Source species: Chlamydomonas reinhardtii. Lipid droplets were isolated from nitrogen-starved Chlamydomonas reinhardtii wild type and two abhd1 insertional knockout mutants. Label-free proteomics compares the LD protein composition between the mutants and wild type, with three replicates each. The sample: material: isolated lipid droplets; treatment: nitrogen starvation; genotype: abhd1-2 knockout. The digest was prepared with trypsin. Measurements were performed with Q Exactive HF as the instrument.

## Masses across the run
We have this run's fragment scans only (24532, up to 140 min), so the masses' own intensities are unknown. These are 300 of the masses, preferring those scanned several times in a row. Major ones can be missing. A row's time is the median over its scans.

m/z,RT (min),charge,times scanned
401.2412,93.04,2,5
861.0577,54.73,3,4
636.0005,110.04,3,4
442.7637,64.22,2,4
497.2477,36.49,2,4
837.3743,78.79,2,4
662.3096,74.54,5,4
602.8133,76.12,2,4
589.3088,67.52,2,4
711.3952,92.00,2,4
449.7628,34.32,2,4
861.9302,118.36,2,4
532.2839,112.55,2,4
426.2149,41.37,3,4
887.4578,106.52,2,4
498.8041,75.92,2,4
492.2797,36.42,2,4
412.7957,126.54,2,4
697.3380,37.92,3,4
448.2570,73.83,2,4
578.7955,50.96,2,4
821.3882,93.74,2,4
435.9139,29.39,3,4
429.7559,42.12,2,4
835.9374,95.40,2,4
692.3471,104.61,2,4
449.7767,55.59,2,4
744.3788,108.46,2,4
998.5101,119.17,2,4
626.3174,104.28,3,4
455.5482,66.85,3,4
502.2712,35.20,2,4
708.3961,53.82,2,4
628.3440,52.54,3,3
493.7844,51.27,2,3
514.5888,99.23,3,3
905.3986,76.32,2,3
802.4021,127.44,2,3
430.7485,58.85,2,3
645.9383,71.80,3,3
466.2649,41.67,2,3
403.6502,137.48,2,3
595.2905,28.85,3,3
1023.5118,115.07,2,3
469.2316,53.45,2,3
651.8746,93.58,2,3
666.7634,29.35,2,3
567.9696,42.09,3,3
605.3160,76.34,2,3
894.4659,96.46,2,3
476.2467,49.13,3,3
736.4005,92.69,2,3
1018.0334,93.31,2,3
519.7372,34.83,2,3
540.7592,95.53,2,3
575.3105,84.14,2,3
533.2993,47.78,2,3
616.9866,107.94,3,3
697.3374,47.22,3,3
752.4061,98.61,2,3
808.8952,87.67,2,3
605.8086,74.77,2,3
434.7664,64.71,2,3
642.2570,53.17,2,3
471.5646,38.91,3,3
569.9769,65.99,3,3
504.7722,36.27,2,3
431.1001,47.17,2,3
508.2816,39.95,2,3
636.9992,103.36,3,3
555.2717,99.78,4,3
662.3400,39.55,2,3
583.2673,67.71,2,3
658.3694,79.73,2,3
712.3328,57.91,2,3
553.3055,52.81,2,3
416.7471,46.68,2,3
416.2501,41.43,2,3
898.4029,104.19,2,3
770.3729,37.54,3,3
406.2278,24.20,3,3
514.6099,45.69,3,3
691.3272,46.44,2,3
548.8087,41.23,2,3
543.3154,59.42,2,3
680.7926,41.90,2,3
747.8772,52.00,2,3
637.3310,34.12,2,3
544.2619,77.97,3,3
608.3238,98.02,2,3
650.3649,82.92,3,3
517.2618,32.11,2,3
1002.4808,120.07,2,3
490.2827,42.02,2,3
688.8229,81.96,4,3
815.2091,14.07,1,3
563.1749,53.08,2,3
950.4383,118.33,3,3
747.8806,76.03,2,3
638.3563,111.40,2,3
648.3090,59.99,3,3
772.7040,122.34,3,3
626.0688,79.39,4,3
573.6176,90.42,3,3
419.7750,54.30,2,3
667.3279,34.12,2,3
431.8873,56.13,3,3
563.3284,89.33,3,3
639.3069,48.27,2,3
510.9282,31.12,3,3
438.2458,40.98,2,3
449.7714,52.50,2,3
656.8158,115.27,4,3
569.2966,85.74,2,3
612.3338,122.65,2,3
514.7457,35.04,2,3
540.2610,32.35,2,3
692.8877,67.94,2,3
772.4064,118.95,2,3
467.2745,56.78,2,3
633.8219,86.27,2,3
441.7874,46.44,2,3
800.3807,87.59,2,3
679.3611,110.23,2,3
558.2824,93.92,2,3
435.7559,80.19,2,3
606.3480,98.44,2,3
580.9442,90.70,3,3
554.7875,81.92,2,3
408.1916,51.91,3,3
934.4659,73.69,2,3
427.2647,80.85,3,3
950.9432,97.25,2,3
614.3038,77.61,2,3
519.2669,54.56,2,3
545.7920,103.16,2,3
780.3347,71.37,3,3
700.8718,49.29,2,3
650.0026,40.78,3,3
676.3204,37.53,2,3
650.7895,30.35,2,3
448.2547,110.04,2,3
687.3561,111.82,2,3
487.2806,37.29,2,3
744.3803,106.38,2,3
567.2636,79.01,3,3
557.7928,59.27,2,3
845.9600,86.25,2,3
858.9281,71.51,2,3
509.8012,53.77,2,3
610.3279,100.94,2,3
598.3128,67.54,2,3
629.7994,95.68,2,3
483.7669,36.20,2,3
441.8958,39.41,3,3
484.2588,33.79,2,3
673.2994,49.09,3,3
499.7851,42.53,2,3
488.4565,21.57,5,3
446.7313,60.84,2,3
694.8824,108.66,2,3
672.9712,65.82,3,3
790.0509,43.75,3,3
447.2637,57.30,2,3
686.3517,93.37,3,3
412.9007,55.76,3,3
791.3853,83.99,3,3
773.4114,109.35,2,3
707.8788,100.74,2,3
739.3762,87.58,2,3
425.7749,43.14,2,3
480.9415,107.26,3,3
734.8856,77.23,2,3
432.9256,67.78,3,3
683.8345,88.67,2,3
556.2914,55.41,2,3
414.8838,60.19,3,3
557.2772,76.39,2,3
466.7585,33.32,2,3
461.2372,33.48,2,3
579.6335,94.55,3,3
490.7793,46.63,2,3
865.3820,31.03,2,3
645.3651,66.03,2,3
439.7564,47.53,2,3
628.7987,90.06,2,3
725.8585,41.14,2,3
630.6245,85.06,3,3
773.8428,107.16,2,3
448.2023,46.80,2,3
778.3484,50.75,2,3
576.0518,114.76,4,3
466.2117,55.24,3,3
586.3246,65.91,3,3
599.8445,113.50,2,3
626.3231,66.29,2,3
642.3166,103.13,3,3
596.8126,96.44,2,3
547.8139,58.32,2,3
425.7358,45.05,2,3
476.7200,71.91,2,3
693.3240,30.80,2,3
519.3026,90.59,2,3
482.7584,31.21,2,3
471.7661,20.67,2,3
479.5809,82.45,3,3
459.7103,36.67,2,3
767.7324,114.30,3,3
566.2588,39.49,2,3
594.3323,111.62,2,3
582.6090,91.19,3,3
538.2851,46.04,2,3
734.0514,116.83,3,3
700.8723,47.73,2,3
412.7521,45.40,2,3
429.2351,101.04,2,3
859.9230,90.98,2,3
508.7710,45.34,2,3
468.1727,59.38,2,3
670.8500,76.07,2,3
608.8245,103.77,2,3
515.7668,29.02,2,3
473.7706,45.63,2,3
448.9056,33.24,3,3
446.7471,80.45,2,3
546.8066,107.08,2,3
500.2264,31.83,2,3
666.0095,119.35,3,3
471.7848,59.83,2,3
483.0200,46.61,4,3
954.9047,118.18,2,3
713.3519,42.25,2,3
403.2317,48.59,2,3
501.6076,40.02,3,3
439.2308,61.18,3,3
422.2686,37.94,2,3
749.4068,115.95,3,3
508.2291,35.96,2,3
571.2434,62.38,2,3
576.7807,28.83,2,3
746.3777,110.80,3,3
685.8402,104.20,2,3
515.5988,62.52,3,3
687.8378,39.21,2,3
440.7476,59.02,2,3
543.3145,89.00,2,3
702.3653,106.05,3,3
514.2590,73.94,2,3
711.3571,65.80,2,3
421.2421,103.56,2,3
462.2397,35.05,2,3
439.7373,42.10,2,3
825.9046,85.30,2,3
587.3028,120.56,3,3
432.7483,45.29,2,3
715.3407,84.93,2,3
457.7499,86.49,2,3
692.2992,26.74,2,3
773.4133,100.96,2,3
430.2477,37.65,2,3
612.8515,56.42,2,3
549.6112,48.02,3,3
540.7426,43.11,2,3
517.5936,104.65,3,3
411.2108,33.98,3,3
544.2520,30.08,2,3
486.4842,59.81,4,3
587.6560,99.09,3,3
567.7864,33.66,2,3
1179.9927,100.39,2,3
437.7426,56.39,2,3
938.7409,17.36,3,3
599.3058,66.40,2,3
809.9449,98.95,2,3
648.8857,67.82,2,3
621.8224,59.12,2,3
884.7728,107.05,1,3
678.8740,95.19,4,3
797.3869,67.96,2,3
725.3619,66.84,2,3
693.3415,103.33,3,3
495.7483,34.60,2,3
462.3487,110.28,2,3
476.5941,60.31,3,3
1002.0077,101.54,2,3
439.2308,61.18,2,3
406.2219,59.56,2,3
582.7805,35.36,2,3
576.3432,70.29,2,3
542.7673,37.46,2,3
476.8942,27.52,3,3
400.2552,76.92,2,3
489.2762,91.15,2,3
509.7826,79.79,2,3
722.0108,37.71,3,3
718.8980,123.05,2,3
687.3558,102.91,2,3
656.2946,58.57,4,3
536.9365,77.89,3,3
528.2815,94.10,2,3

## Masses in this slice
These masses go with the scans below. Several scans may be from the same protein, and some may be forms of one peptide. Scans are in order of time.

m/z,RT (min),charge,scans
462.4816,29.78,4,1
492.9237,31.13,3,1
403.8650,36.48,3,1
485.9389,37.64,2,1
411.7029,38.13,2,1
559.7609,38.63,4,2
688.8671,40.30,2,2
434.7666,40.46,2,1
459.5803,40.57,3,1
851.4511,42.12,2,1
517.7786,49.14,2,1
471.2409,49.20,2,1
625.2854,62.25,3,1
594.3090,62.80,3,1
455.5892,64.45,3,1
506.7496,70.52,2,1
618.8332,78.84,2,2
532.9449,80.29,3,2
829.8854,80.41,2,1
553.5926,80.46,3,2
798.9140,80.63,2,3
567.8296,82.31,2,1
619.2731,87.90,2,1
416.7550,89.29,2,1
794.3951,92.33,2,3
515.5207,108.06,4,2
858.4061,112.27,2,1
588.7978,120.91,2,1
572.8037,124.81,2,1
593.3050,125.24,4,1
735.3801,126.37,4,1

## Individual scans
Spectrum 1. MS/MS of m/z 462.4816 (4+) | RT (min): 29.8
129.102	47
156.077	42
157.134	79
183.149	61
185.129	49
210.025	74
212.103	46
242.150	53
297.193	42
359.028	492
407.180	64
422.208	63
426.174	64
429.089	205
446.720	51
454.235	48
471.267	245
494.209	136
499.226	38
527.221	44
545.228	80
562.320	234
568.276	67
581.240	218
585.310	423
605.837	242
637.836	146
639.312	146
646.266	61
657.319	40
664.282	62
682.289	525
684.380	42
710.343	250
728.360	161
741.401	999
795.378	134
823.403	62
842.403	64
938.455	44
Rank 1: QKAEEAAIGGPITSSGGHH
Confidence: firm
Identified fragments:
129.102	47	n/a
156.077	42	y1
157.134	79	n/a
183.149	61	n/a
185.129	49	n/a
210.025	74	n/a
212.103	46	int GGP
242.150	53	n/a
297.193	42	n/a
359.028	492	n/a
407.180	64	y4
422.208	63	n/a
426.174	64	n/a
429.089	205	n/a
446.720	51	y9 2+
454.235	48	n/a
471.267	245	n/a
494.209	136	y5
499.226	38	n/a
527.221	44	n/a
545.228	80	n/a
562.320	234	n/a
568.276	67	b5-H2O
581.240	218	y6
585.310	423	n/a
605.837	242	n/a
637.836	146	n/a
639.312	146	b6-H2O
646.266	61	n/a
657.319	40	b6
664.282	62	y7-H2O
682.289	525	y7
684.380	42	n/a
710.343	250	b7-H2O
728.360	161	b7
741.401	999	n/a
795.378	134	y8
823.403	62	n/a
842.403	64	n/a
938.455	44	b10-NH3
Likely interfering peptide: ALGVNPAQR (2+), giving b2 185.129, b3 242.150, y4 471.267, y5 585.310, y6 684.380, y7 741.401

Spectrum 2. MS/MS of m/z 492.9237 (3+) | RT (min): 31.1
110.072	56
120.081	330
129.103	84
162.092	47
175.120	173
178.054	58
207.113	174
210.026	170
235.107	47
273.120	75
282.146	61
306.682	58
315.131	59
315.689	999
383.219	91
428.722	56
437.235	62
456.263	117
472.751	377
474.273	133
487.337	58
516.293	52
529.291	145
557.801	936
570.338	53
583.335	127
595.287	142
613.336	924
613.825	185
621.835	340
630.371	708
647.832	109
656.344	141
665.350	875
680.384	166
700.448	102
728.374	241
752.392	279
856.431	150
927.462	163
Rank 1: FSQGLAQDPTTRR
Confidence: firm
Identified fragments:
110.072	56	n/a
120.081	330	F immonium
129.103	84	n/a
162.092	47	n/a
175.120	173	y1
178.054	58	n/a
207.113	174	a2
210.026	170	n/a
235.107	47	b2
273.120	75	int SQG
282.146	61	n/a
306.682	58	y5-H2O 2+
315.131	59	int AQD
315.689	999	y5 2+
383.219	91	n/a
428.722	56	y7-NH3 2+
437.235	62	y7 2+
456.263	117	n/a
472.751	377	y8 2+
474.273	133	n/a
487.337	58	n/a
516.293	52	y4-NH3
529.291	145	y9 2+
557.801	936	y10 2+
570.338	53	n/a
583.335	127	n/a
595.287	142	n/a
613.336	924	y5-NH3
613.825	185	n/a
621.835	340	y11 2+
630.371	708	y5
647.832	109	n/a
656.344	141	y12-H2O 2+
665.350	875	y12 2+
680.384	166	n/a
700.448	102	n/a
728.374	241	y6-NH3
752.392	279	n/a
856.431	150	y7-NH3
927.462	163	y8-NH3

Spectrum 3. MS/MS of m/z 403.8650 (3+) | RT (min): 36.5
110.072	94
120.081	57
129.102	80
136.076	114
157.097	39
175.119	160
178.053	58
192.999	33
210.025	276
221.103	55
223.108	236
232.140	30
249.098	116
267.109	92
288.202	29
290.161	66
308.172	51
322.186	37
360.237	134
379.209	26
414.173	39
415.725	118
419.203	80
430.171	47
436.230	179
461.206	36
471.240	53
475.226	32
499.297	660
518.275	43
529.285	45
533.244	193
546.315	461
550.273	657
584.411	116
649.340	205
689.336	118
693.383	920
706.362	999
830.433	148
Rank 1: SYEHFWGKR
Confidence: firm
Identified fragments:
110.072	94	H immonium
120.081	57	F immonium
129.102	80	n/a
136.076	114	Y immonium
157.097	39	n/a
175.119	160	y1
178.053	58	n/a
192.999	33	n/a
210.025	276	n/a
221.103	55	n/a
223.108	236	a2
232.140	30	n/a
249.098	116	n/a
267.109	92	n/a
288.202	29	n/a
290.161	66	n/a
308.172	51	n/a
322.186	37	n/a
360.237	134	y3
379.209	26	n/a
414.173	39	n/a
415.725	118	y6 2+
419.203	80	n/a
430.171	47	int YEH
436.230	179	n/a
461.206	36	n/a
471.240	53	y7-H2O 2+
475.226	32	n/a
499.297	660	n/a
518.275	43	n/a
529.285	45	y4-NH3
533.244	193	n/a
546.315	461	y4
550.273	657	n/a
584.411	116	n/a
649.340	205	n/a
689.336	118	n/a
693.383	920	y5
706.362	999	n/a
830.433	148	n/a

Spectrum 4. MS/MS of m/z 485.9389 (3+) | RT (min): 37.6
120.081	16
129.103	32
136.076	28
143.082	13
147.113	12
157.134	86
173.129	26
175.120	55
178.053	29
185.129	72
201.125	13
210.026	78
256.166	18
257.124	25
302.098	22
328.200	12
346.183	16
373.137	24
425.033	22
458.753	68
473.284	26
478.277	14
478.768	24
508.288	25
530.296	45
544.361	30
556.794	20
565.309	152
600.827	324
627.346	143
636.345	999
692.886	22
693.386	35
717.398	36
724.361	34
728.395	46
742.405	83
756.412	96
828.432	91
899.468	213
Rank 1: ALAANVASREQGLR
Confidence: firm
Identified fragments:
120.081	16	n/a
129.103	32	n/a
136.076	28	n/a
143.082	13	int AA
147.113	12	n/a
157.134	86	a2
173.129	26	n/a
175.120	55	y1
178.053	29	n/a
185.129	72	b2
201.125	13	n/a
210.026	78	n/a
256.166	18	b3
257.124	25	int AAN
302.098	22	n/a
328.200	12	y3-NH3
346.183	16	n/a
373.137	24	n/a
425.033	22	n/a
458.753	68	y8 2+
473.284	26	y4
478.277	14	n/a
478.768	24	n/a
508.288	25	y9 2+
530.296	45	n/a
544.361	30	n/a
556.794	20	y10-NH3 2+
565.309	152	y10 2+
600.827	324	y11 2+
627.346	143	y12-H2O 2+
636.345	999	y12 2+
692.886	22	y13 2+
693.386	35	y13 2+ isotope
717.398	36	n/a
724.361	34	n/a
728.395	46	n/a
742.405	83	n/a
756.412	96	n/a
828.432	91	y7-NH3
899.468	213	y8-NH3

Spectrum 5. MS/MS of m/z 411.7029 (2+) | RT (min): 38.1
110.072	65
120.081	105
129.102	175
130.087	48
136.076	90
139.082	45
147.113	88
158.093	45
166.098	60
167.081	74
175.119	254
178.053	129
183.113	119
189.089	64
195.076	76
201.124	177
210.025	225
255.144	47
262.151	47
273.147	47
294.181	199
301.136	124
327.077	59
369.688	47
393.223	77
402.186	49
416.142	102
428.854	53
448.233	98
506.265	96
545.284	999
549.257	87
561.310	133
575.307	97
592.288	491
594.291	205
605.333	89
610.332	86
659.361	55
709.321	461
Rank 1: LDANDFK
Confidence: good
Identified fragments:
110.072	65	n/a
120.081	105	F immonium
129.102	175	y1-H2O
130.087	48	y1-NH3
136.076	90	n/a
139.082	45	n/a
147.113	88	y1
158.093	45	n/a
166.098	60	n/a
167.081	74	n/a
175.119	254	n/a
178.053	129	n/a
183.113	119	n/a
189.089	64	n/a
195.076	76	n/a
201.124	177	a2
210.025	225	n/a
255.144	47	n/a
262.151	47	n/a
273.147	47	n/a
294.181	199	y2
301.136	124	n/a
327.077	59	n/a
369.688	47	n/a
393.223	77	n/a
402.186	49	n/a
416.142	102	int DAND
428.854	53	n/a
448.233	98	n/a
506.265	96	n/a
545.284	999	n/a
549.257	87	n/a
561.310	133	n/a
575.307	97	n/a
592.288	491	n/a
594.291	205	y5
605.333	89	n/a
610.332	86	n/a
659.361	55	n/a
709.321	461	y6

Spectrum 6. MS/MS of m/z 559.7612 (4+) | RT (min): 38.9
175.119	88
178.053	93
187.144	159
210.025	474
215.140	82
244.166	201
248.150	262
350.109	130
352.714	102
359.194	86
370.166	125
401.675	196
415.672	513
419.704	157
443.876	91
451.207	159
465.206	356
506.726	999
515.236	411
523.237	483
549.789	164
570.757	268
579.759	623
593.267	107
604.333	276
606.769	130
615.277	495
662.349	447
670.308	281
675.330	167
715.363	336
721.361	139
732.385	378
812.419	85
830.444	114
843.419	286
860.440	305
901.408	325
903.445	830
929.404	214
Rank 1: RGDGHFC[Carbamidomethyl]VTQAM[Oxidation]QQDLQTK
Confidence: firm
Identified fragments:
175.119	88	n/a
178.053	93	n/a
187.144	159	n/a
210.025	474	n/a
215.140	82	n/a
244.166	201	n/a
248.150	262	n/a
350.109	130	n/a
352.714	102	n/a
359.194	86	y3-NH3
370.166	125	n/a
401.675	196	n/a
415.672	513	b7 2+
419.704	157	n/a
443.876	91	n/a
451.207	159	n/a
465.206	356	b8 2+
506.726	999	b9-H2O 2+
515.236	411	n/a
523.237	483	b5
549.789	164	n/a
570.757	268	b10-H2O 2+
579.759	623	b10 2+
593.267	107	n/a
604.333	276	y5
606.769	130	b11-NH3 2+
615.277	495	b11 2+
662.349	447	n/a
670.308	281	b6
675.330	167	n/a
715.363	336	y6-NH3
721.361	139	n/a
732.385	378	y6
812.419	85	n/a
830.444	114	n/a
843.419	286	y7-NH3
860.440	305	y7
901.408	325	a8
903.445	830	n/a
929.404	214	b8

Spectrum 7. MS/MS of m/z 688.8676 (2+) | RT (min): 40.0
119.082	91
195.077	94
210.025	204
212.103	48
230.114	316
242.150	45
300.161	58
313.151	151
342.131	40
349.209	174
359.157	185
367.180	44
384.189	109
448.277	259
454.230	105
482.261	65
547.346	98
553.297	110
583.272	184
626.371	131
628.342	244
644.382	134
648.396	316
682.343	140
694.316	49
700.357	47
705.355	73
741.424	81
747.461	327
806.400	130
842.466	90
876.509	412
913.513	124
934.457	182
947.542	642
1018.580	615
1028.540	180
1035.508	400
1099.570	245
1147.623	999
Rank 1: TQEAAEVTVVTTK
Confidence: firm
Identified fragments:
119.082	91	n/a
195.077	94	n/a
210.025	204	n/a
212.103	48	b2-H2O
230.114	316	b2
242.150	45	n/a
300.161	58	n/a
313.151	151	n/a
342.131	40	b3-NH3
349.209	174	y3
359.157	185	b3
367.180	44	n/a
384.189	109	n/a
448.277	259	y4
454.230	105	n/a
482.261	65	n/a
547.346	98	y5
553.297	110	n/a
583.272	184	n/a
626.371	131	n/a
628.342	244	n/a
644.382	134	n/a
648.396	316	y6
682.343	140	n/a
694.316	49	n/a
700.357	47	n/a
705.355	73	n/a
741.424	81	n/a
747.461	327	y7
806.400	130	n/a
842.466	90	n/a
876.509	412	y8
913.513	124	n/a
934.457	182	n/a
947.542	642	y9
1018.580	615	y10
1028.540	180	n/a
1035.508	400	n/a
1099.570	245	n/a
1147.623	999	y11
Likely interfering peptide: M[Oxidation]QADATLPVEQR (2+), giving y5 628.342, y6 741.424, y8 913.513, y9 1028.540, y10 1099.570

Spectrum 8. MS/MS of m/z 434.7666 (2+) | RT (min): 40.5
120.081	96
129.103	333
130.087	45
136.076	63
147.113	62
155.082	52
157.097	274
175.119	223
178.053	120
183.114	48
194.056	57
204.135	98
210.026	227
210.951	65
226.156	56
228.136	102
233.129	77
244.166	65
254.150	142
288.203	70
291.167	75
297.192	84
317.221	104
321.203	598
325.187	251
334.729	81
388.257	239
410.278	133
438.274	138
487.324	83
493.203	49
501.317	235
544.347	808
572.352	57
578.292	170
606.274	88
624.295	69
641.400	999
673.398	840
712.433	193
Rank 1: GVAPGVALGK
Confidence: firm
Identified fragments:
120.081	96	n/a
129.103	333	a2
130.087	45	y1-NH3
136.076	63	n/a
147.113	62	y1
155.082	52	int PG
157.097	274	b2
175.119	223	n/a
178.053	120	n/a
183.114	48	n/a
194.056	57	n/a
204.135	98	y2
210.026	227	n/a
210.951	65	n/a
226.156	56	n/a
228.136	102	b3
233.129	77	n/a
244.166	65	y5 2+
254.150	142	int PGV
288.203	70	n/a
291.167	75	n/a
297.192	84	a4
317.221	104	y3
321.203	598	y7 2+
325.187	251	b4
334.729	81	n/a
388.257	239	y4
410.278	133	n/a
438.274	138	int PGVAL
487.324	83	y5
493.203	49	n/a
501.317	235	n/a
544.347	808	y6
572.352	57	n/a
578.292	170	n/a
606.274	88	n/a
624.295	69	n/a
641.400	999	y7
673.398	840	n/a
712.433	193	y8

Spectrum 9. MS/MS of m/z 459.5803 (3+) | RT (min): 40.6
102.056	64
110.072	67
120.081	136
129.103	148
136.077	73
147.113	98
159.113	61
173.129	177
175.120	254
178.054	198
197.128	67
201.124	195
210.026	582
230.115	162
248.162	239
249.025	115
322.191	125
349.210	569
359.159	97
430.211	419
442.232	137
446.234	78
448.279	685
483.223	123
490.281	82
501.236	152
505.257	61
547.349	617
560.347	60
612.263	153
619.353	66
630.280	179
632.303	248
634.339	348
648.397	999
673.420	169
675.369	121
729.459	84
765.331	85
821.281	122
Same neutral mass as scan 7, in a different charge state. Recurring here: that scan's b2, b3, y3, y4, y5 and y6.
Rank 1: TQEAAEVTVVTTK
Confidence: firm
Identified fragments:
102.056	64	E immonium
110.072	67	n/a
120.081	136	n/a
129.103	148	y1-H2O
136.077	73	n/a
147.113	98	y1
159.113	61	n/a
173.129	177	int VT-CO
175.120	254	n/a
178.054	198	n/a
197.128	67	n/a
201.124	195	int VT
210.026	582	n/a
230.115	162	b2
248.162	239	y2
249.025	115	n/a
322.191	125	n/a
349.210	569	y3
359.159	97	b3
430.211	419	n/a
442.232	137	n/a
446.234	78	n/a
448.279	685	y4
483.223	123	b5-H2O
490.281	82	n/a
501.236	152	b5
505.257	61	n/a
547.349	617	y5
560.347	60	n/a
612.263	153	b6-H2O
619.353	66	n/a
630.280	179	b6
632.303	248	n/a
634.339	348	n/a
648.397	999	y6
673.420	169	n/a
675.369	121	n/a
729.459	84	y7-H2O
765.331	85	n/a
821.281	122	n/a

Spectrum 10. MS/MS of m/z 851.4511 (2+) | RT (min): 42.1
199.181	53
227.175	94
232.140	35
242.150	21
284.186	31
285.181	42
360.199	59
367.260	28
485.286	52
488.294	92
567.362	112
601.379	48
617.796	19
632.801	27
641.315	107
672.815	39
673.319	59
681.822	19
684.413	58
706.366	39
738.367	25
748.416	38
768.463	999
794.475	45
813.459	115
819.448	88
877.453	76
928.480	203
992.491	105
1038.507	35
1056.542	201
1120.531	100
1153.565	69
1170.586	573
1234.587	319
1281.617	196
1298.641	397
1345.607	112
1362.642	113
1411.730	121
Rank 1: LLIQNQDEM[Oxidation]IKQGR
Confidence: firm
Identified fragments:
199.181	53	a2
227.175	94	b2
232.140	35	y2
242.150	21	n/a
284.186	31	n/a
285.181	42	n/a
360.199	59	y3
367.260	28	n/a
485.286	52	n/a
488.294	92	y4
567.362	112	n/a
601.379	48	y5
617.796	19	y10 2+
632.801	27	n/a
641.315	107	n/a
672.815	39	y11-H2O 2+
673.319	59	y11-NH3 2+
681.822	19	y11 2+
684.413	58	y6-CH4SO
706.366	39	y12-CH4SO 2+
738.367	25	y12 2+
748.416	38	y6
768.463	999	n/a
794.475	45	n/a
813.459	115	y7-CH4SO
819.448	88	prec-CH4SO 2+
877.453	76	y7
928.480	203	y8-CH4SO
992.491	105	y8
1038.507	35	n/a
1056.542	201	y9-CH4SO
1120.531	100	y9
1153.565	69	n/a
1170.586	573	y10-CH4SO
1234.587	319	y10
1281.617	196	n/a
1298.641	397	y11-CH4SO
1345.607	112	y11-NH3
1362.642	113	y11
1411.730	121	y12-CH4SO

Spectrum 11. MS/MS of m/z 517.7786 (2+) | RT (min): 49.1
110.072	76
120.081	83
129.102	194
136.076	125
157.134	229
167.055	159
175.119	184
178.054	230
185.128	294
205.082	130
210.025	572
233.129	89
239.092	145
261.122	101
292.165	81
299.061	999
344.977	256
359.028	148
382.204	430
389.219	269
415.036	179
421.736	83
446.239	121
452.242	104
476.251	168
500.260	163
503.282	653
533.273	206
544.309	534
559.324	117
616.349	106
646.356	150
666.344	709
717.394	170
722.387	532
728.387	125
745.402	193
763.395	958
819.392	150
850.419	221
Rank 1: LASPYKGIGE
Confidence: firm
Identified fragments:
110.072	76	n/a
120.081	83	n/a
129.102	194	n/a
136.076	125	Y immonium
157.134	229	a2
167.055	159	n/a
175.119	184	n/a
178.054	230	n/a
185.128	294	b2
205.082	130	y2
210.025	572	n/a
233.129	89	n/a
239.092	145	n/a
261.122	101	n/a
292.165	81	n/a
299.061	999	n/a
344.977	256	n/a
359.028	148	n/a
382.204	430	y7 2+
389.219	269	int PYK
415.036	179	n/a
421.736	83	n/a
446.239	121	int PYKG
452.242	104	n/a
476.251	168	int SPYK
500.260	163	n/a
503.282	653	y5
533.273	206	n/a
544.309	534	n/a
559.324	117	int PYKGI
616.349	106	int PYKGIG
646.356	150	n/a
666.344	709	y6
717.394	170	b7
722.387	532	n/a
728.387	125	n/a
745.402	193	n/a
763.395	958	y7
819.392	150	n/a
850.419	221	y8

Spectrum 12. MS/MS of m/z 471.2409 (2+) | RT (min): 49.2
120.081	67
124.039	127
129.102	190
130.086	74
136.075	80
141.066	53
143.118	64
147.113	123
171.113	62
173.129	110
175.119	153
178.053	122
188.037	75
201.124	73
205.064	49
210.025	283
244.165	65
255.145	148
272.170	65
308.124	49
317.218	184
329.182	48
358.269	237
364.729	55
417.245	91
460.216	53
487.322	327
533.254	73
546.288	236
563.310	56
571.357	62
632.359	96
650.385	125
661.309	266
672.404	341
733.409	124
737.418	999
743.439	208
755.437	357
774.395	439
Rank 1: GM[Oxidation]SYGLGLK
Confidence: firm
Identified fragments:
120.081	67	n/a
124.039	127	n/a
129.102	190	y1-H2O
130.086	74	y1-NH3
136.075	80	Y immonium
141.066	53	b2-CH4SO
143.118	64	n/a
147.113	123	y1
171.113	62	n/a
173.129	110	n/a
175.119	153	n/a
178.053	122	n/a
188.037	75	n/a
201.124	73	n/a
205.064	49	b2
210.025	283	n/a
244.165	65	y5 2+
255.145	148	n/a
272.170	65	n/a
308.124	49	int SYG
317.218	184	y3
329.182	48	n/a
358.269	237	n/a
364.729	55	n/a
417.245	91	n/a
460.216	53	n/a
487.322	327	y5
533.254	73	n/a
546.288	236	n/a
563.310	56	n/a
571.357	62	n/a
632.359	96	n/a
650.385	125	y6
661.309	266	n/a
672.404	341	n/a
733.409	124	n/a
737.418	999	y7
743.439	208	n/a
755.437	357	n/a
774.395	439	n/a

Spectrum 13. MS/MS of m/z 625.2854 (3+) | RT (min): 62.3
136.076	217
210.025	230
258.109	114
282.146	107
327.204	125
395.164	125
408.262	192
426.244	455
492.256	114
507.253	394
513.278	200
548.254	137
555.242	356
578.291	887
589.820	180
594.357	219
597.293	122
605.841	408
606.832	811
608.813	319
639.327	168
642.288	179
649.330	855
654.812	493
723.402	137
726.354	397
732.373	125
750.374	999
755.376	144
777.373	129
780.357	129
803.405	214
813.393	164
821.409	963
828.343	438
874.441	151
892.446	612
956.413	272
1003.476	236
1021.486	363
Rank 1: EVAAPVMGYGAGETEQQH
Confidence: tentative
Identified fragments:
136.076	217	Y immonium
210.025	230	n/a
258.109	114	n/a
282.146	107	b3-H2O
327.204	125	n/a
395.164	125	y3-NH3
408.262	192	n/a
426.244	455	n/a
492.256	114	n/a
507.253	394	n/a
513.278	200	n/a
548.254	137	n/a
555.242	356	n/a
578.291	887	n/a
589.820	180	n/a
594.357	219	n/a
597.293	122	n/a
605.841	408	n/a
606.832	811	n/a
608.813	319	n/a
639.327	168	n/a
642.288	179	y5
649.330	855	n/a
654.812	493	n/a
723.402	137	n/a
726.354	397	n/a
732.373	125	n/a
750.374	999	n/a
755.376	144	b8
777.373	129	n/a
780.357	129	n/a
803.405	214	n/a
813.393	164	n/a
821.409	963	n/a
828.343	438	y7
874.441	151	n/a
892.446	612	n/a
956.413	272	y9
1003.476	236	n/a
1021.486	363	n/a
Likely interfering peptide: QVVVPAEQEAATAASTSGR (3+), giving b3 327.204, y5 507.253, y6 578.291, b6 594.357, y7 649.330, b7 723.402, y8 750.374, y9 821.409, y10 892.446, y11 1021.486

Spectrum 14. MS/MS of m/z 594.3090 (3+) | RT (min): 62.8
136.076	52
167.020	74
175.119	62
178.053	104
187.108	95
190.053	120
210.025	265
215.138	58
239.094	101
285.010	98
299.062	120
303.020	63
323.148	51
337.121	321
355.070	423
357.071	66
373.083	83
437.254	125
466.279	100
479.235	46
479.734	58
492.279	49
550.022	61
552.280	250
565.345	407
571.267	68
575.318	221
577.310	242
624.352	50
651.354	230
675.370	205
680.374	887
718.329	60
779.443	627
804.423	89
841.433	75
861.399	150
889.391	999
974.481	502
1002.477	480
Rank 1: GGGDRQFNGLVDVYRK
Confidence: good
Identified fragments:
136.076	52	Y immonium
167.020	74	n/a
175.119	62	n/a
178.053	104	n/a
187.108	95	n/a
190.053	120	n/a
210.025	265	n/a
215.138	58	n/a
239.094	101	n/a
285.010	98	n/a
299.062	120	n/a
303.020	63	n/a
323.148	51	n/a
337.121	321	n/a
355.070	423	n/a
357.071	66	n/a
373.083	83	n/a
437.254	125	n/a
466.279	100	y3
479.235	46	n/a
479.734	58	n/a
492.279	49	n/a
550.022	61	n/a
552.280	250	n/a
565.345	407	y4
571.267	68	n/a
575.318	221	n/a
577.310	242	n/a
624.352	50	n/a
651.354	230	n/a
675.370	205	n/a
680.374	887	y5
718.329	60	b7
779.443	627	y6
804.423	89	n/a
841.433	75	n/a
861.399	150	a9
889.391	999	b9
974.481	502	a10
1002.477	480	b10

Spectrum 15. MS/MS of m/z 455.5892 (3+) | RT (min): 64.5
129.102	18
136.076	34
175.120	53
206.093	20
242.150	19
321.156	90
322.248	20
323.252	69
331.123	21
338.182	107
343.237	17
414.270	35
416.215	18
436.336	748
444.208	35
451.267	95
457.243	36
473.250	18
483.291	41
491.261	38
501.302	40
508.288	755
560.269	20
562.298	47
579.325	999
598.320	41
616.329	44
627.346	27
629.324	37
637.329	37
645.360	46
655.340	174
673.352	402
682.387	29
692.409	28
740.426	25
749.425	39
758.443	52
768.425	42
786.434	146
Rank 1: KTIASDGIAGLYR
Confidence: firm
Identified fragments:
129.102	18	n/a
136.076	34	Y immonium
175.120	53	y1
206.093	20	n/a
242.150	19	b5-H2O 2+
321.156	90	y2-NH3
322.248	20	n/a
323.252	69	n/a
331.123	21	int ASDG
338.182	107	y2
343.237	17	b3
414.270	35	b4
416.215	18	n/a
436.336	748	n/a
444.208	35	n/a
451.267	95	y3
457.243	36	n/a
473.250	18	n/a
483.291	41	b5-H2O
491.261	38	y4-NH3
501.302	40	b5
508.288	755	y4
560.269	20	n/a
562.298	47	y5-NH3
579.325	999	y5
598.320	41	b6-H2O
616.329	44	b6
627.346	27	n/a
629.324	37	n/a
637.329	37	n/a
645.360	46	a7
655.340	174	b7-H2O
673.352	402	b7
682.387	29	n/a
692.409	28	y6
740.426	25	n/a
749.425	39	y7
758.443	52	a8
768.425	42	b8-H2O
786.434	146	b8

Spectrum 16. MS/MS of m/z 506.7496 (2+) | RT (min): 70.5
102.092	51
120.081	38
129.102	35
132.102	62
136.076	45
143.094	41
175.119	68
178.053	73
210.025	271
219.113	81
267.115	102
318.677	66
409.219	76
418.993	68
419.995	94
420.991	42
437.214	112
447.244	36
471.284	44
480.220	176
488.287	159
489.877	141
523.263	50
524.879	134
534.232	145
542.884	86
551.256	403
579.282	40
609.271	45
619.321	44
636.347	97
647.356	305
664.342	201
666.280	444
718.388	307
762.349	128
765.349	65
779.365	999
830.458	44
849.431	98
Rank 1: YMAPEVFR
Confidence: firm
Identified fragments:
102.092	51	n/a
120.081	38	F immonium
129.102	35	n/a
132.102	62	n/a
136.076	45	Y immonium
143.094	41	n/a
175.119	68	y1
178.053	73	n/a
210.025	271	n/a
219.113	81	n/a
267.115	102	a2
318.677	66	n/a
409.219	76	n/a
418.993	68	n/a
419.995	94	n/a
420.991	42	n/a
437.214	112	n/a
447.244	36	n/a
471.284	44	n/a
480.220	176	n/a
488.287	159	n/a
489.877	141	n/a
523.263	50	n/a
524.879	134	n/a
534.232	145	n/a
542.884	86	n/a
551.256	403	n/a
579.282	40	n/a
609.271	45	n/a
619.321	44	n/a
636.347	97	n/a
647.356	305	y5
664.342	201	n/a
666.280	444	n/a
718.388	307	y6
762.349	128	n/a
765.349	65	n/a
779.365	999	n/a
830.458	44	n/a
849.431	98	y7

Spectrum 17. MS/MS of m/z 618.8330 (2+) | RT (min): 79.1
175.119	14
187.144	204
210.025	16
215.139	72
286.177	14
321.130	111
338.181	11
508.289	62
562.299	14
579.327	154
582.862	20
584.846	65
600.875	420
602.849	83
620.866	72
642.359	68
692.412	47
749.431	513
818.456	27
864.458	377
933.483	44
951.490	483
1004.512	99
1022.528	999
Compared with scan 15, this peptide measures about 128.09 Da lighter. Shared peaks include that scan's y1, y2, y4, y5, y6 and y7. Shifted by that mass: that scan's b3 to 215.139 (b2 here), b4 to 286.177 (b3 here).
Rank 1: TIASDGIAGLYR
Confidence: firm
Identified fragments:
175.119	14	y1
187.144	204	a2
210.025	16	n/a
215.139	72	b2
286.177	14	b3
321.130	111	n/a
338.181	11	y2
508.289	62	y4
562.299	14	y5-NH3
579.327	154	y5
582.862	20	n/a
584.846	65	n/a
600.875	420	n/a
602.849	83	n/a
620.866	72	n/a
642.359	68	n/a
692.412	47	y6
749.431	513	y7
818.456	27	n/a
864.458	377	y8
933.483	44	y9-H2O
951.490	483	y9
1004.512	99	y10-H2O
1022.528	999	y10

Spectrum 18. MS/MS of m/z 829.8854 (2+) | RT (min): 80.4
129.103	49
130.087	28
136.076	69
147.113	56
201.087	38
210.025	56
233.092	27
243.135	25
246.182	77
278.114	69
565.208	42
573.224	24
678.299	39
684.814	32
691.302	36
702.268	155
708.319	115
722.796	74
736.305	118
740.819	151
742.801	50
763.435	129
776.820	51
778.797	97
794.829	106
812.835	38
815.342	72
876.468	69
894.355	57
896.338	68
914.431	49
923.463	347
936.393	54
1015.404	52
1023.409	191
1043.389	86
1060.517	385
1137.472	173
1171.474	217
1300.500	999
Rank 1: YNSSFHC[Carbamidomethyl]FQEIVK
Confidence: firm
Identified fragments:
129.103	49	y1-H2O
130.087	28	y1-NH3
136.076	69	Y immonium
147.113	56	y1
201.087	38	n/a
210.025	56	n/a
233.092	27	n/a
243.135	25	int EI
246.182	77	y2
278.114	69	b2
565.208	42	int C[Carbamidomethyl]FQE
573.224	24	int HC[Carbamidomethyl]FQ
678.299	39	n/a
684.814	32	n/a
691.302	36	n/a
702.268	155	n/a
708.319	115	n/a
722.796	74	n/a
736.305	118	b6
740.819	151	n/a
742.801	50	n/a
763.435	129	y6
776.820	51	n/a
778.797	97	n/a
794.829	106	n/a
812.835	38	n/a
815.342	72	n/a
876.468	69	n/a
894.355	57	n/a
896.338	68	b7
914.431	49	n/a
923.463	347	y7
936.393	54	n/a
1015.404	52	a8
1023.409	191	n/a
1043.389	86	b8
1060.517	385	y8
1137.472	173	n/a
1171.474	217	b9
1300.500	999	b10

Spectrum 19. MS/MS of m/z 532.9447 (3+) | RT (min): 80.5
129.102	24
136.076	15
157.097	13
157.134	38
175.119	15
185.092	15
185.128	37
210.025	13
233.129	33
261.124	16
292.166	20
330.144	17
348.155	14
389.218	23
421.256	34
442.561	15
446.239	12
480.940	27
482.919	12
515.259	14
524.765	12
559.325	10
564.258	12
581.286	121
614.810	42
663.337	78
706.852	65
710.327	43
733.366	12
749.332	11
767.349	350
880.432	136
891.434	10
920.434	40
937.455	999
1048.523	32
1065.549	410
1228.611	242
Against scan 11, the neutral mass is about 562.27 Da heavier. Shared peaks include scan 11's b2. Moved by the same mass, divided by the ion's charge: scan 11's y2 to 767.349 (y6 here), y5 to 1065.549 (y9 here), y6 to 1228.611 (y10 here), y7 2+ to 663.337 (y11 2+ here).
Rank 1: LASPYKGIGEC[Carbamidomethyl]FVR
Confidence: firm
Identified fragments:
129.102	24	n/a
136.076	15	Y immonium
157.097	13	int SP-CO
157.134	38	a2
175.119	15	y1
185.092	15	int SP
185.128	37	b2
210.025	13	n/a
233.129	33	int PY-CO
261.124	16	int PY
292.166	20	int YK
330.144	17	int SPY-H2O
348.155	14	int SPY
389.218	23	int PYK
421.256	34	y3
442.561	15	y11 3+
446.239	12	int PYKG
480.940	27	n/a
482.919	12	n/a
515.259	14	n/a
524.765	12	y9-NH3 2+
559.325	10	int PYKGI
564.258	12	y4-NH3
581.286	121	y4
614.810	42	y10 2+
663.337	78	y11 2+
706.852	65	y12 2+
710.327	43	y5
733.366	12	y13-H2O 2+
749.332	11	y6-H2O
767.349	350	y6
880.432	136	y7
891.434	10	n/a
920.434	40	y8-NH3
937.455	999	y8
1048.523	32	y9-NH3
1065.549	410	y9
1228.611	242	y10

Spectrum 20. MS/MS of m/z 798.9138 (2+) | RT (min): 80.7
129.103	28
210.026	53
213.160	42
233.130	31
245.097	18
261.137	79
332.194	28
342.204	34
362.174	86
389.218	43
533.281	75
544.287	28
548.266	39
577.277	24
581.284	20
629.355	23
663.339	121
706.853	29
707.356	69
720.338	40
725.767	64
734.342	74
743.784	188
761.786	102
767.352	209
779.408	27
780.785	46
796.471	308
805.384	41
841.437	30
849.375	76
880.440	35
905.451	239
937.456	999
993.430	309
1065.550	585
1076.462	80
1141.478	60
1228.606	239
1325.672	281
Same neutral mass as scan 19, in a different charge state and at about the same time. Recurring here: scan 19's y4, y6, y7, y8, y9, y10, y11 2+ and y12 2+.
Rank 1: LASPYKGIGEC[Carbamidomethyl]FVR
Confidence: firm
Identified fragments:
129.103	28	n/a
210.026	53	n/a
213.160	42	n/a
233.130	31	n/a
245.097	18	n/a
261.137	79	n/a
332.194	28	n/a
342.204	34	n/a
362.174	86	n/a
389.218	43	int PYK
533.281	75	y9 2+
544.287	28	n/a
548.266	39	n/a
577.277	24	n/a
581.284	20	y4
629.355	23	n/a
663.339	121	y11 2+
706.853	29	y12 2+
707.356	69	n/a
720.338	40	n/a
725.767	64	n/a
734.342	74	n/a
743.784	188	n/a
761.786	102	n/a
767.352	209	y6
779.408	27	n/a
780.785	46	n/a
796.471	308	n/a
805.384	41	n/a
841.437	30	n/a
849.375	76	n/a
880.440	35	y7
905.451	239	n/a
937.456	999	y8
993.430	309	n/a
1065.550	585	y9
1076.462	80	n/a
1141.478	60	n/a
1228.606	239	y10
1325.672	281	y11

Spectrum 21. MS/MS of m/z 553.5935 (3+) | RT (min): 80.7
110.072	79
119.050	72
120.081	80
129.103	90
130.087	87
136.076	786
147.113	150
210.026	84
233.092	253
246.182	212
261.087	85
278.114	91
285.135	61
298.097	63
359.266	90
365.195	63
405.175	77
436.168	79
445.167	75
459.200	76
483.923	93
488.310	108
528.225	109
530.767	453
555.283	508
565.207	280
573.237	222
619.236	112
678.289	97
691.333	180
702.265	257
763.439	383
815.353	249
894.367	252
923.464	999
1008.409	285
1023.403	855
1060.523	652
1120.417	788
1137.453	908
The same neutral mass as scan 18, in a different charge state and at about the same time. The peaks in common include that scan's b2, y1, y2, y6, y7 and y8.
Rank 1: YNSSFHC[Carbamidomethyl]FQEIVK
Confidence: firm
Identified fragments:
110.072	79	H immonium
119.050	72	n/a
120.081	80	F immonium
129.103	90	y1-H2O
130.087	87	y1-NH3
136.076	786	Y immonium
147.113	150	y1
210.026	84	n/a
233.092	253	n/a
246.182	212	y2
261.087	85	b2-NH3
278.114	91	b2
285.135	61	int FH
298.097	63	int HC[Carbamidomethyl]
359.266	90	y3
365.195	63	n/a
405.175	77	int FQE
436.168	79	int C[Carbamidomethyl]FQ
445.167	75	int FHC[Carbamidomethyl]
459.200	76	int SSFH
483.923	93	n/a
488.310	108	y4
528.225	109	n/a
530.767	453	y8 2+
555.283	508	n/a
565.207	280	int C[Carbamidomethyl]FQE
573.237	222	n/a
619.236	112	n/a
678.289	97	n/a
691.333	180	y11 2+
702.265	257	n/a
763.439	383	y6
815.353	249	n/a
894.367	252	n/a
923.464	999	y7
1008.409	285	n/a
1023.403	855	n/a
1060.523	652	y8
1120.417	788	n/a
1137.453	908	n/a

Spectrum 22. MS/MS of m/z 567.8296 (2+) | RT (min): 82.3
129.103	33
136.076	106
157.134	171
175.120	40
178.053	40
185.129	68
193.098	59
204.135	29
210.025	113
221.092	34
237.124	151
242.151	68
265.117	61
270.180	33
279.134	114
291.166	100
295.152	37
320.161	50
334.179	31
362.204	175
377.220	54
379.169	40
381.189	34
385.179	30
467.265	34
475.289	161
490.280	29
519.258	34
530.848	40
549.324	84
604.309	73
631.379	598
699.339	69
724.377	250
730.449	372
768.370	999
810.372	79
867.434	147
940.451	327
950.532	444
Rank 1: ALGYVGVLASGK
Confidence: firm
Identified fragments:
129.103	33	y1-H2O
136.076	106	Y immonium
157.134	171	a2
175.120	40	n/a
178.053	40	n/a
185.129	68	b2
193.098	59	int GY-CO
204.135	29	y2
210.025	113	n/a
221.092	34	int GY
237.124	151	n/a
242.151	68	b3
265.117	61	n/a
270.180	33	int GVL
279.134	114	n/a
291.166	100	y3
295.152	37	n/a
320.161	50	int GYV
334.179	31	int LGY
362.204	175	y4
377.220	54	n/a
379.169	40	n/a
381.189	34	n/a
385.179	30	n/a
467.265	34	n/a
475.289	161	y5
490.280	29	n/a
519.258	34	n/a
530.848	40	n/a
549.324	84	n/a
604.309	73	n/a
631.379	598	y7
699.339	69	n/a
724.377	250	n/a
730.449	372	y8
768.370	999	n/a
810.372	79	n/a
867.434	147	n/a
940.451	327	n/a
950.532	444	y10

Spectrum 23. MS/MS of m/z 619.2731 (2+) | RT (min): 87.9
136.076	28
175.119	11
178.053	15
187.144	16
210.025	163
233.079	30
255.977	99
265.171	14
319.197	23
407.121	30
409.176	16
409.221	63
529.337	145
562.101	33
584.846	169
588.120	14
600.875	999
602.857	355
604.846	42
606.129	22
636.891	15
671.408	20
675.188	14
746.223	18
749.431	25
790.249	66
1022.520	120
Rank 1: no reliable match

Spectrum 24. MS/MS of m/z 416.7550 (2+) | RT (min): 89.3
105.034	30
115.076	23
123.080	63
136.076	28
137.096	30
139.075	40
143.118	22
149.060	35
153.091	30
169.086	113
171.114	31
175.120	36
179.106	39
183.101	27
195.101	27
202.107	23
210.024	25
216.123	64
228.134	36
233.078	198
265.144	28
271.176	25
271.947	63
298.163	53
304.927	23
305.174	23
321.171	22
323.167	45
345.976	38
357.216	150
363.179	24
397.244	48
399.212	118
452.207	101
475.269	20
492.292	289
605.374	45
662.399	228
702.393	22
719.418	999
Rank 1: LGGIGFLR
Confidence: firm
Identified fragments:
105.034	30	n/a
115.076	23	n/a
123.080	63	n/a
136.076	28	n/a
137.096	30	n/a
139.075	40	n/a
143.118	22	a2
149.060	35	n/a
153.091	30	n/a
169.086	113	n/a
171.114	31	b2
175.120	36	y1
179.106	39	n/a
183.101	27	n/a
195.101	27	n/a
202.107	23	n/a
210.024	25	n/a
216.123	64	n/a
228.134	36	b3
233.078	198	n/a
265.144	28	n/a
271.176	25	y2-NH3
271.947	63	n/a
298.163	53	n/a
304.927	23	n/a
305.174	23	n/a
321.171	22	n/a
323.167	45	n/a
345.976	38	n/a
357.216	150	n/a
363.179	24	n/a
397.244	48	n/a
399.212	118	n/a
452.207	101	n/a
475.269	20	y4-NH3
492.292	289	y4
605.374	45	y5
662.399	228	y6
702.393	22	y7-NH3
719.418	999	y7

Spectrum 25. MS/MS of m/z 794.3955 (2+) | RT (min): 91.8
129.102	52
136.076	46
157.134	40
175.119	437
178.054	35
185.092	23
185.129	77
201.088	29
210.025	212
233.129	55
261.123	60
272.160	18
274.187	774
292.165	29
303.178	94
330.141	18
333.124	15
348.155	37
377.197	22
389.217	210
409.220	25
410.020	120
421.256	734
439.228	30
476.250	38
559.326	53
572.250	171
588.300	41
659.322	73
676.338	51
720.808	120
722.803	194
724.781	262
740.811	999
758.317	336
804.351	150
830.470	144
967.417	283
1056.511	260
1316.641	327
Against scan 19, the neutral mass is about 9.04 Da lighter. The peaks in common include that scan's b2, y1 and y3. Moved by the same mass: that scan's y4 to 572.250, y6 to 758.317, y9 to 1056.511.
Rank 1: LASPYKGIGEC[Trioxidation]FVR
Confidence: good
Identified fragments:
129.102	52	n/a
136.076	46	Y immonium
157.134	40	a2
175.119	437	y1
178.054	35	n/a
185.092	23	int SP
185.129	77	b2
201.088	29	n/a
210.025	212	n/a
233.129	55	int PY-CO
261.123	60	int PY
272.160	18	b3
274.187	774	y2
292.165	29	int YK
303.178	94	n/a
330.141	18	n/a
333.124	15	n/a
348.155	37	int SPY
377.197	22	n/a
389.217	210	int PYK
409.220	25	n/a
410.020	120	n/a
421.256	734	y3
439.228	30	n/a
476.250	38	int SPYK
559.326	53	int PYKGI
572.250	171	y4
588.300	41	n/a
659.322	73	n/a
676.338	51	n/a
720.808	120	n/a
722.803	194	n/a
724.781	262	n/a
740.811	999	n/a
758.317	336	y6
804.351	150	n/a
830.470	144	b8
967.417	283	n/a
1056.511	260	y9
1316.641	327	y11

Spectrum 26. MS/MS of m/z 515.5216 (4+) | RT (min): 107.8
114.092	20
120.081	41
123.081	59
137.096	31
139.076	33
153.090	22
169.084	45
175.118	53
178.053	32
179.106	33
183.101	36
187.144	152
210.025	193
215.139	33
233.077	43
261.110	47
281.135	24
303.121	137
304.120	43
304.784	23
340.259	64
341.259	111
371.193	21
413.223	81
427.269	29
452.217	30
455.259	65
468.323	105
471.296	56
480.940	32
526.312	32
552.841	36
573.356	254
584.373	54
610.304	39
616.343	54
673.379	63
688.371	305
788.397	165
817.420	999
Rank 1: KLGTALEQPAFDDFLTHR
Confidence: good
Identified fragments:
114.092	20	n/a
120.081	41	F immonium
123.081	59	n/a
137.096	31	n/a
139.076	33	n/a
153.090	22	n/a
169.084	45	n/a
175.118	53	y1
178.053	32	n/a
179.106	33	n/a
183.101	36	n/a
187.144	152	n/a
210.025	193	n/a
215.139	33	n/a
233.077	43	n/a
261.110	47	n/a
281.135	24	n/a
303.121	137	n/a
304.120	43	n/a
304.784	23	n/a
340.259	64	n/a
341.259	111	n/a
371.193	21	n/a
413.223	81	y3
427.269	29	n/a
452.217	30	y7 2+
455.259	65	n/a
468.323	105	n/a
471.296	56	b5
480.940	32	n/a
526.312	32	y4
552.841	36	n/a
573.356	254	n/a
584.373	54	b6
610.304	39	n/a
616.343	54	n/a
673.379	63	y5
688.371	305	n/a
788.397	165	y6
817.420	999	n/a

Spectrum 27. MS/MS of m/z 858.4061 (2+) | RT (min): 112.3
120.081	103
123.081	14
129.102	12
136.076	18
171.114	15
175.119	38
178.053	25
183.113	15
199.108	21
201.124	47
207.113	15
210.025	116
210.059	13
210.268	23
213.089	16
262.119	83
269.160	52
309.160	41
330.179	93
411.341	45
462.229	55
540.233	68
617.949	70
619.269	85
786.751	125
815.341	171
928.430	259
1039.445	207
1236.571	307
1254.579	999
Rank 1: LSFNPTQLEEQC[Carbamidomethyl]HI
Confidence: good
Identified fragments:
120.081	103	F immonium
123.081	14	n/a
129.102	12	n/a
136.076	18	n/a
171.114	15	int PT-CO
175.119	38	n/a
178.053	25	n/a
183.113	15	b2-H2O
199.108	21	int PT
201.124	47	b2
207.113	15	n/a
210.025	116	n/a
210.059	13	n/a
210.268	23	n/a
213.089	16	n/a
262.119	83	int FN
269.160	52	y2
309.160	41	n/a
330.179	93	b3-H2O
411.341	45	n/a
462.229	55	b4
540.233	68	y4-NH3
617.949	70	n/a
619.269	85	y10-NH3 2+
786.751	125	n/a
815.341	171	y6
928.430	259	y7
1039.445	207	y8-NH3
1236.571	307	y10-H2O
1254.579	999	y10

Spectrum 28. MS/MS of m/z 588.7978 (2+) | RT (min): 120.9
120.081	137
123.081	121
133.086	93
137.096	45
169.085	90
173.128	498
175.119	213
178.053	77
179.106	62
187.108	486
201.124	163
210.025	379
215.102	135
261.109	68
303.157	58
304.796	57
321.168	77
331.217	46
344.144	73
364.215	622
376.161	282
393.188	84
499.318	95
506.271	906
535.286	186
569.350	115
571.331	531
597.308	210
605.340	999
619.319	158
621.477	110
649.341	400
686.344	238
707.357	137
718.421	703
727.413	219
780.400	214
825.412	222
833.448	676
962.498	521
Rank 1: DVEDLVLW[Dioxidation]R
Confidence: good
Identified fragments:
120.081	137	n/a
123.081	121	n/a
133.086	93	n/a
137.096	45	n/a
169.085	90	n/a
173.128	498	n/a
175.119	213	y1
178.053	77	n/a
179.106	62	n/a
187.108	486	a2
201.124	163	n/a
210.025	379	n/a
215.102	135	b2
261.109	68	n/a
303.157	58	n/a
304.796	57	n/a
321.168	77	n/a
331.217	46	n/a
344.144	73	b3
364.215	622	n/a
376.161	282	y2-NH3
393.188	84	y2
499.318	95	n/a
506.271	906	y3
535.286	186	n/a
569.350	115	n/a
571.331	531	n/a
597.308	210	n/a
605.340	999	y4
619.319	158	n/a
621.477	110	n/a
649.341	400	n/a
686.344	238	n/a
707.357	137	n/a
718.421	703	y5
727.413	219	n/a
780.400	214	n/a
825.412	222	n/a
833.448	676	y6
962.498	521	y7

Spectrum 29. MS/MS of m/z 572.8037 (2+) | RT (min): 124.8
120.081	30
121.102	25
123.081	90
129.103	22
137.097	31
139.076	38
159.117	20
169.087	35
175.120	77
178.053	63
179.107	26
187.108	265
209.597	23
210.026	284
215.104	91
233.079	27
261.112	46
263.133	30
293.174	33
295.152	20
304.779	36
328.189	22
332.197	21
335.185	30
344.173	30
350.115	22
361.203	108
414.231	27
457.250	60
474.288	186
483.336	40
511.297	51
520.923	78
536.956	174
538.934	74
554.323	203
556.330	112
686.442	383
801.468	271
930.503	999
Compared with scan 28, the neutral mass is about 31.99 Da lighter. Shared peaks include that scan's b2 and y1. Moved by the same mass: that scan's y2 to 361.203, y3 to 474.288, y5 to 686.442, y6 to 801.468, y7 to 930.503.
Rank 1: DVEDLVLWR
Confidence: firm
Identified fragments:
120.081	30	n/a
121.102	25	n/a
123.081	90	n/a
129.103	22	n/a
137.097	31	n/a
139.076	38	n/a
159.117	20	n/a
169.087	35	n/a
175.120	77	y1
178.053	63	n/a
179.107	26	n/a
187.108	265	a2
209.597	23	n/a
210.026	284	n/a
215.104	91	b2
233.079	27	n/a
261.112	46	n/a
263.133	30	n/a
293.174	33	n/a
295.152	20	n/a
304.779	36	n/a
328.189	22	int DLV
332.197	21	n/a
335.185	30	n/a
344.173	30	y2-NH3
350.115	22	n/a
361.203	108	y2
414.231	27	n/a
457.250	60	n/a
474.288	186	y3
483.336	40	n/a
511.297	51	n/a
520.923	78	n/a
536.956	174	n/a
538.934	74	n/a
554.323	203	n/a
556.330	112	y4-NH3
686.442	383	y5
801.468	271	y6
930.503	999	y7

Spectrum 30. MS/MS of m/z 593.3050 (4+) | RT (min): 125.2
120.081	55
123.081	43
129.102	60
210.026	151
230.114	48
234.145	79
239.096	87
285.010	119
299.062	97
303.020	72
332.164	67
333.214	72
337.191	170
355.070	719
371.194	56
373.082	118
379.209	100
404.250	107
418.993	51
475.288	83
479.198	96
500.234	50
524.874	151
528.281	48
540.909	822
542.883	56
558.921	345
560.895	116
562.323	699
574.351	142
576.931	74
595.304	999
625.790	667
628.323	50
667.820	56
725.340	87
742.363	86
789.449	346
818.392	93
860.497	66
Rank 1: [Acetyl]-AKEEKNFM[Oxidation]VDFLAGGLSAAVSK
Confidence: firm
Identified fragments:
120.081	55	F immonium
123.081	43	n/a
129.102	60	y1-H2O
210.026	151	n/a
230.114	48	int SAA
234.145	79	y2
239.096	87	n/a
285.010	119	n/a
299.062	97	n/a
303.020	72	n/a
332.164	67	n/a
333.214	72	y3
337.191	170	n/a
355.070	719	n/a
371.194	56	b3
373.082	118	n/a
379.209	100	n/a
404.250	107	y4
418.993	51	n/a
475.288	83	y5
479.198	96	n/a
500.234	50	b4
524.874	151	n/a
528.281	48	n/a
540.909	822	n/a
542.883	56	n/a
558.921	345	n/a
560.895	116	n/a
562.323	699	y6
574.351	142	n/a
576.931	74	n/a
595.304	999	n/a
625.790	667	b10 2+
628.323	50	b5
667.820	56	n/a
725.340	87	b6-NH3
742.363	86	b6
789.449	346	y9
818.392	93	n/a
860.497	66	y10

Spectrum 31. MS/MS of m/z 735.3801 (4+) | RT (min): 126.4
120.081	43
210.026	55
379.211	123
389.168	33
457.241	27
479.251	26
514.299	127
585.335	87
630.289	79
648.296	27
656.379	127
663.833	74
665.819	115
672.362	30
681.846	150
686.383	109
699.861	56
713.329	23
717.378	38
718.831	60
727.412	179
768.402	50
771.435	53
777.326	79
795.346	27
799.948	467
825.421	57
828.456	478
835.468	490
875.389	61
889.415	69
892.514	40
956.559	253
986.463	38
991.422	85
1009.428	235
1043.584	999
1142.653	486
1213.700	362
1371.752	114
Rank 1: EEKNFM[Oxidation]VDFLAGGLSAAVSKTAAAPIER
Confidence: firm
Identified fragments:
120.081	43	F immonium
210.026	55	n/a
379.211	123	n/a
389.168	33	b6-H2O 2+
457.241	27	n/a
479.251	26	n/a
514.299	127	y4
585.335	87	y5
630.289	79	b5-H2O
648.296	27	b5
656.379	127	y6
663.833	74	n/a
665.819	115	n/a
672.362	30	n/a
681.846	150	n/a
686.383	109	y14 2+
699.861	56	n/a
713.329	23	n/a
717.378	38	n/a
718.831	60	b13-H2O 2+
727.412	179	y7
768.402	50	n/a
771.435	53	y16 2+
777.326	79	b6-H2O
795.346	27	b6
799.948	467	y17 2+
825.421	57	n/a
828.456	478	y8
835.468	490	y18 2+
875.389	61	n/a
889.415	69	n/a
892.514	40	n/a
956.559	253	y9
986.463	38	n/a
991.422	85	b8-H2O
1009.428	235	b8
1043.584	999	y10
1142.653	486	y11
1213.700	362	y12
1371.752	114	y14

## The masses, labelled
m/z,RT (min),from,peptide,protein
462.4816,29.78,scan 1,QKAEEAAIGGPITSSGGHH,Uncharacterized protein (A0A2K3DYZ8)
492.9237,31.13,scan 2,FSQGLAQDPTTRR,psaB
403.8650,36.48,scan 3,SYEHFWGKR,Glycosyltransferase subfamily 4-like N-terminal domain-containing protein (A0A2K3D3T2)
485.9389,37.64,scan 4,ALAANVASREQGLR,Glycosyltransferase subfamily 4-like N-terminal domain-containing protein (A0A2K3D3T2)
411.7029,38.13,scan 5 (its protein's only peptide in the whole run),LDANDFK,EF-hand domain-containing protein (A8IPT6) (rests on one peptide)
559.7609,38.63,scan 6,RGDGHFC[Carbamidomethyl]VTQAM[Oxidation]QQDLQTK,Glycosyltransferase subfamily 4-like N-terminal domain-containing protein (A0A2K3D3T2)
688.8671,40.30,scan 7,TQEAAEVTVVTTK,Glycosyltransferase subfamily 4-like N-terminal domain-containing protein (A0A2K3D3T2)
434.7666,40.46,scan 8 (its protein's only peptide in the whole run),GVAPGVALGK,Uncharacterized protein (A0A2K3CSK3) (rests on one peptide)
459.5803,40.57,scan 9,TQEAAEVTVVTTK,Glycosyltransferase subfamily 4-like N-terminal domain-containing protein (A0A2K3D3T2)
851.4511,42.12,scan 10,LLIQNQDEM[Oxidation]IKQGR,ABT
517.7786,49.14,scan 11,LASPYKGIGE,ABT
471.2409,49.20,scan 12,GM[Oxidation]SYGLGLK,Bacterial surface antigen (D15) domain-containing protein (A8IE32)
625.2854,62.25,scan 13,EVAAPVMGYGAGETEQQH (uncertain),"Glycosyltransferase subfamily 4-like N-terminal domain-containing protein (A0A2K3D3T2), if the peptide is right"
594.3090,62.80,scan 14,GGGDRQFNGLVDVYRK,ABT
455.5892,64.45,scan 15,KTIASDGIAGLYR,ABT
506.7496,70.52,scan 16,YMAPEVFR,Protein kinase domain-containing protein (A0A2K3D2U5)
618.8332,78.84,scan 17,TIASDGIAGLYR,ABT
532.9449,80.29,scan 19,LASPYKGIGEC[Carbamidomethyl]FVR,ABT
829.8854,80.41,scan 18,YNSSFHC[Carbamidomethyl]FQEIVK,ABT
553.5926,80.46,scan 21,YNSSFHC[Carbamidomethyl]FQEIVK,ABT
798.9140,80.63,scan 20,LASPYKGIGEC[Carbamidomethyl]FVR,ABT
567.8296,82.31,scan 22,ALGYVGVLASGK,Reticulon-like protein (A0A2K3DRI8)
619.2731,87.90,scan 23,unassigned,-
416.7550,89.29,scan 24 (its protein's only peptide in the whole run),LGGIGFLR,ND4 (rests on one peptide)
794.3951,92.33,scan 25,LASPYKGIGEC[Trioxidation]FVR,ABT
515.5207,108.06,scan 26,KLGTALEQPAFDDFLTHR,Glycosyltransferase subfamily 4-like N-terminal domain-containing protein (A0A2K3D3T2)
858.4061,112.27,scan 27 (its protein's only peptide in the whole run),LSFNPTQLEEQC[Carbamidomethyl]HI,"LGB of Bos taurus, a contaminant (rests on one peptide)"
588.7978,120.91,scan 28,DVEDLVLW[Dioxidation]R,Reticulon-like protein (A0A2K3DRI8)
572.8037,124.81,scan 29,DVEDLVLWR,Reticulon-like protein (A0A2K3DRI8)
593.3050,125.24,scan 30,[Acetyl]-AKEEKNFM[Oxidation]VDFLAGGLSAAVSK,ABT
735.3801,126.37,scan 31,EEKNFM[Oxidation]VDFLAGGLSAAVSKTAAAPIER,ABT

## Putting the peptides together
- Scans 3, 4, 6, 7, 9 and 26: 5 peptides of Glycosyltransferase subfamily 4-like N-terminal domain-containing protein (CHLRE_12g516550v5, A0A2K3D3T2). These scans cover residues 64-90, 120-137, 146-158 and 355-368 of its 392 residues. Scan 13 may belong here too.
- Scans 10, 11, 14, 15, 17, 18, 19, 20, 21, 25, 30 and 31: 9 peptides of ADP,ATP carrier protein (ABT, P27080). These scans cover residues 2-31, 34-61, 150-177 and 251-263 of its 308 residues.
- Scans 22, 28 and 29: 2 peptides of Reticulon-like protein (CHLRE_06g308950v5, A0A2K3DRI8). These scans cover residues 18-26 and 111-122 of its 209 residues.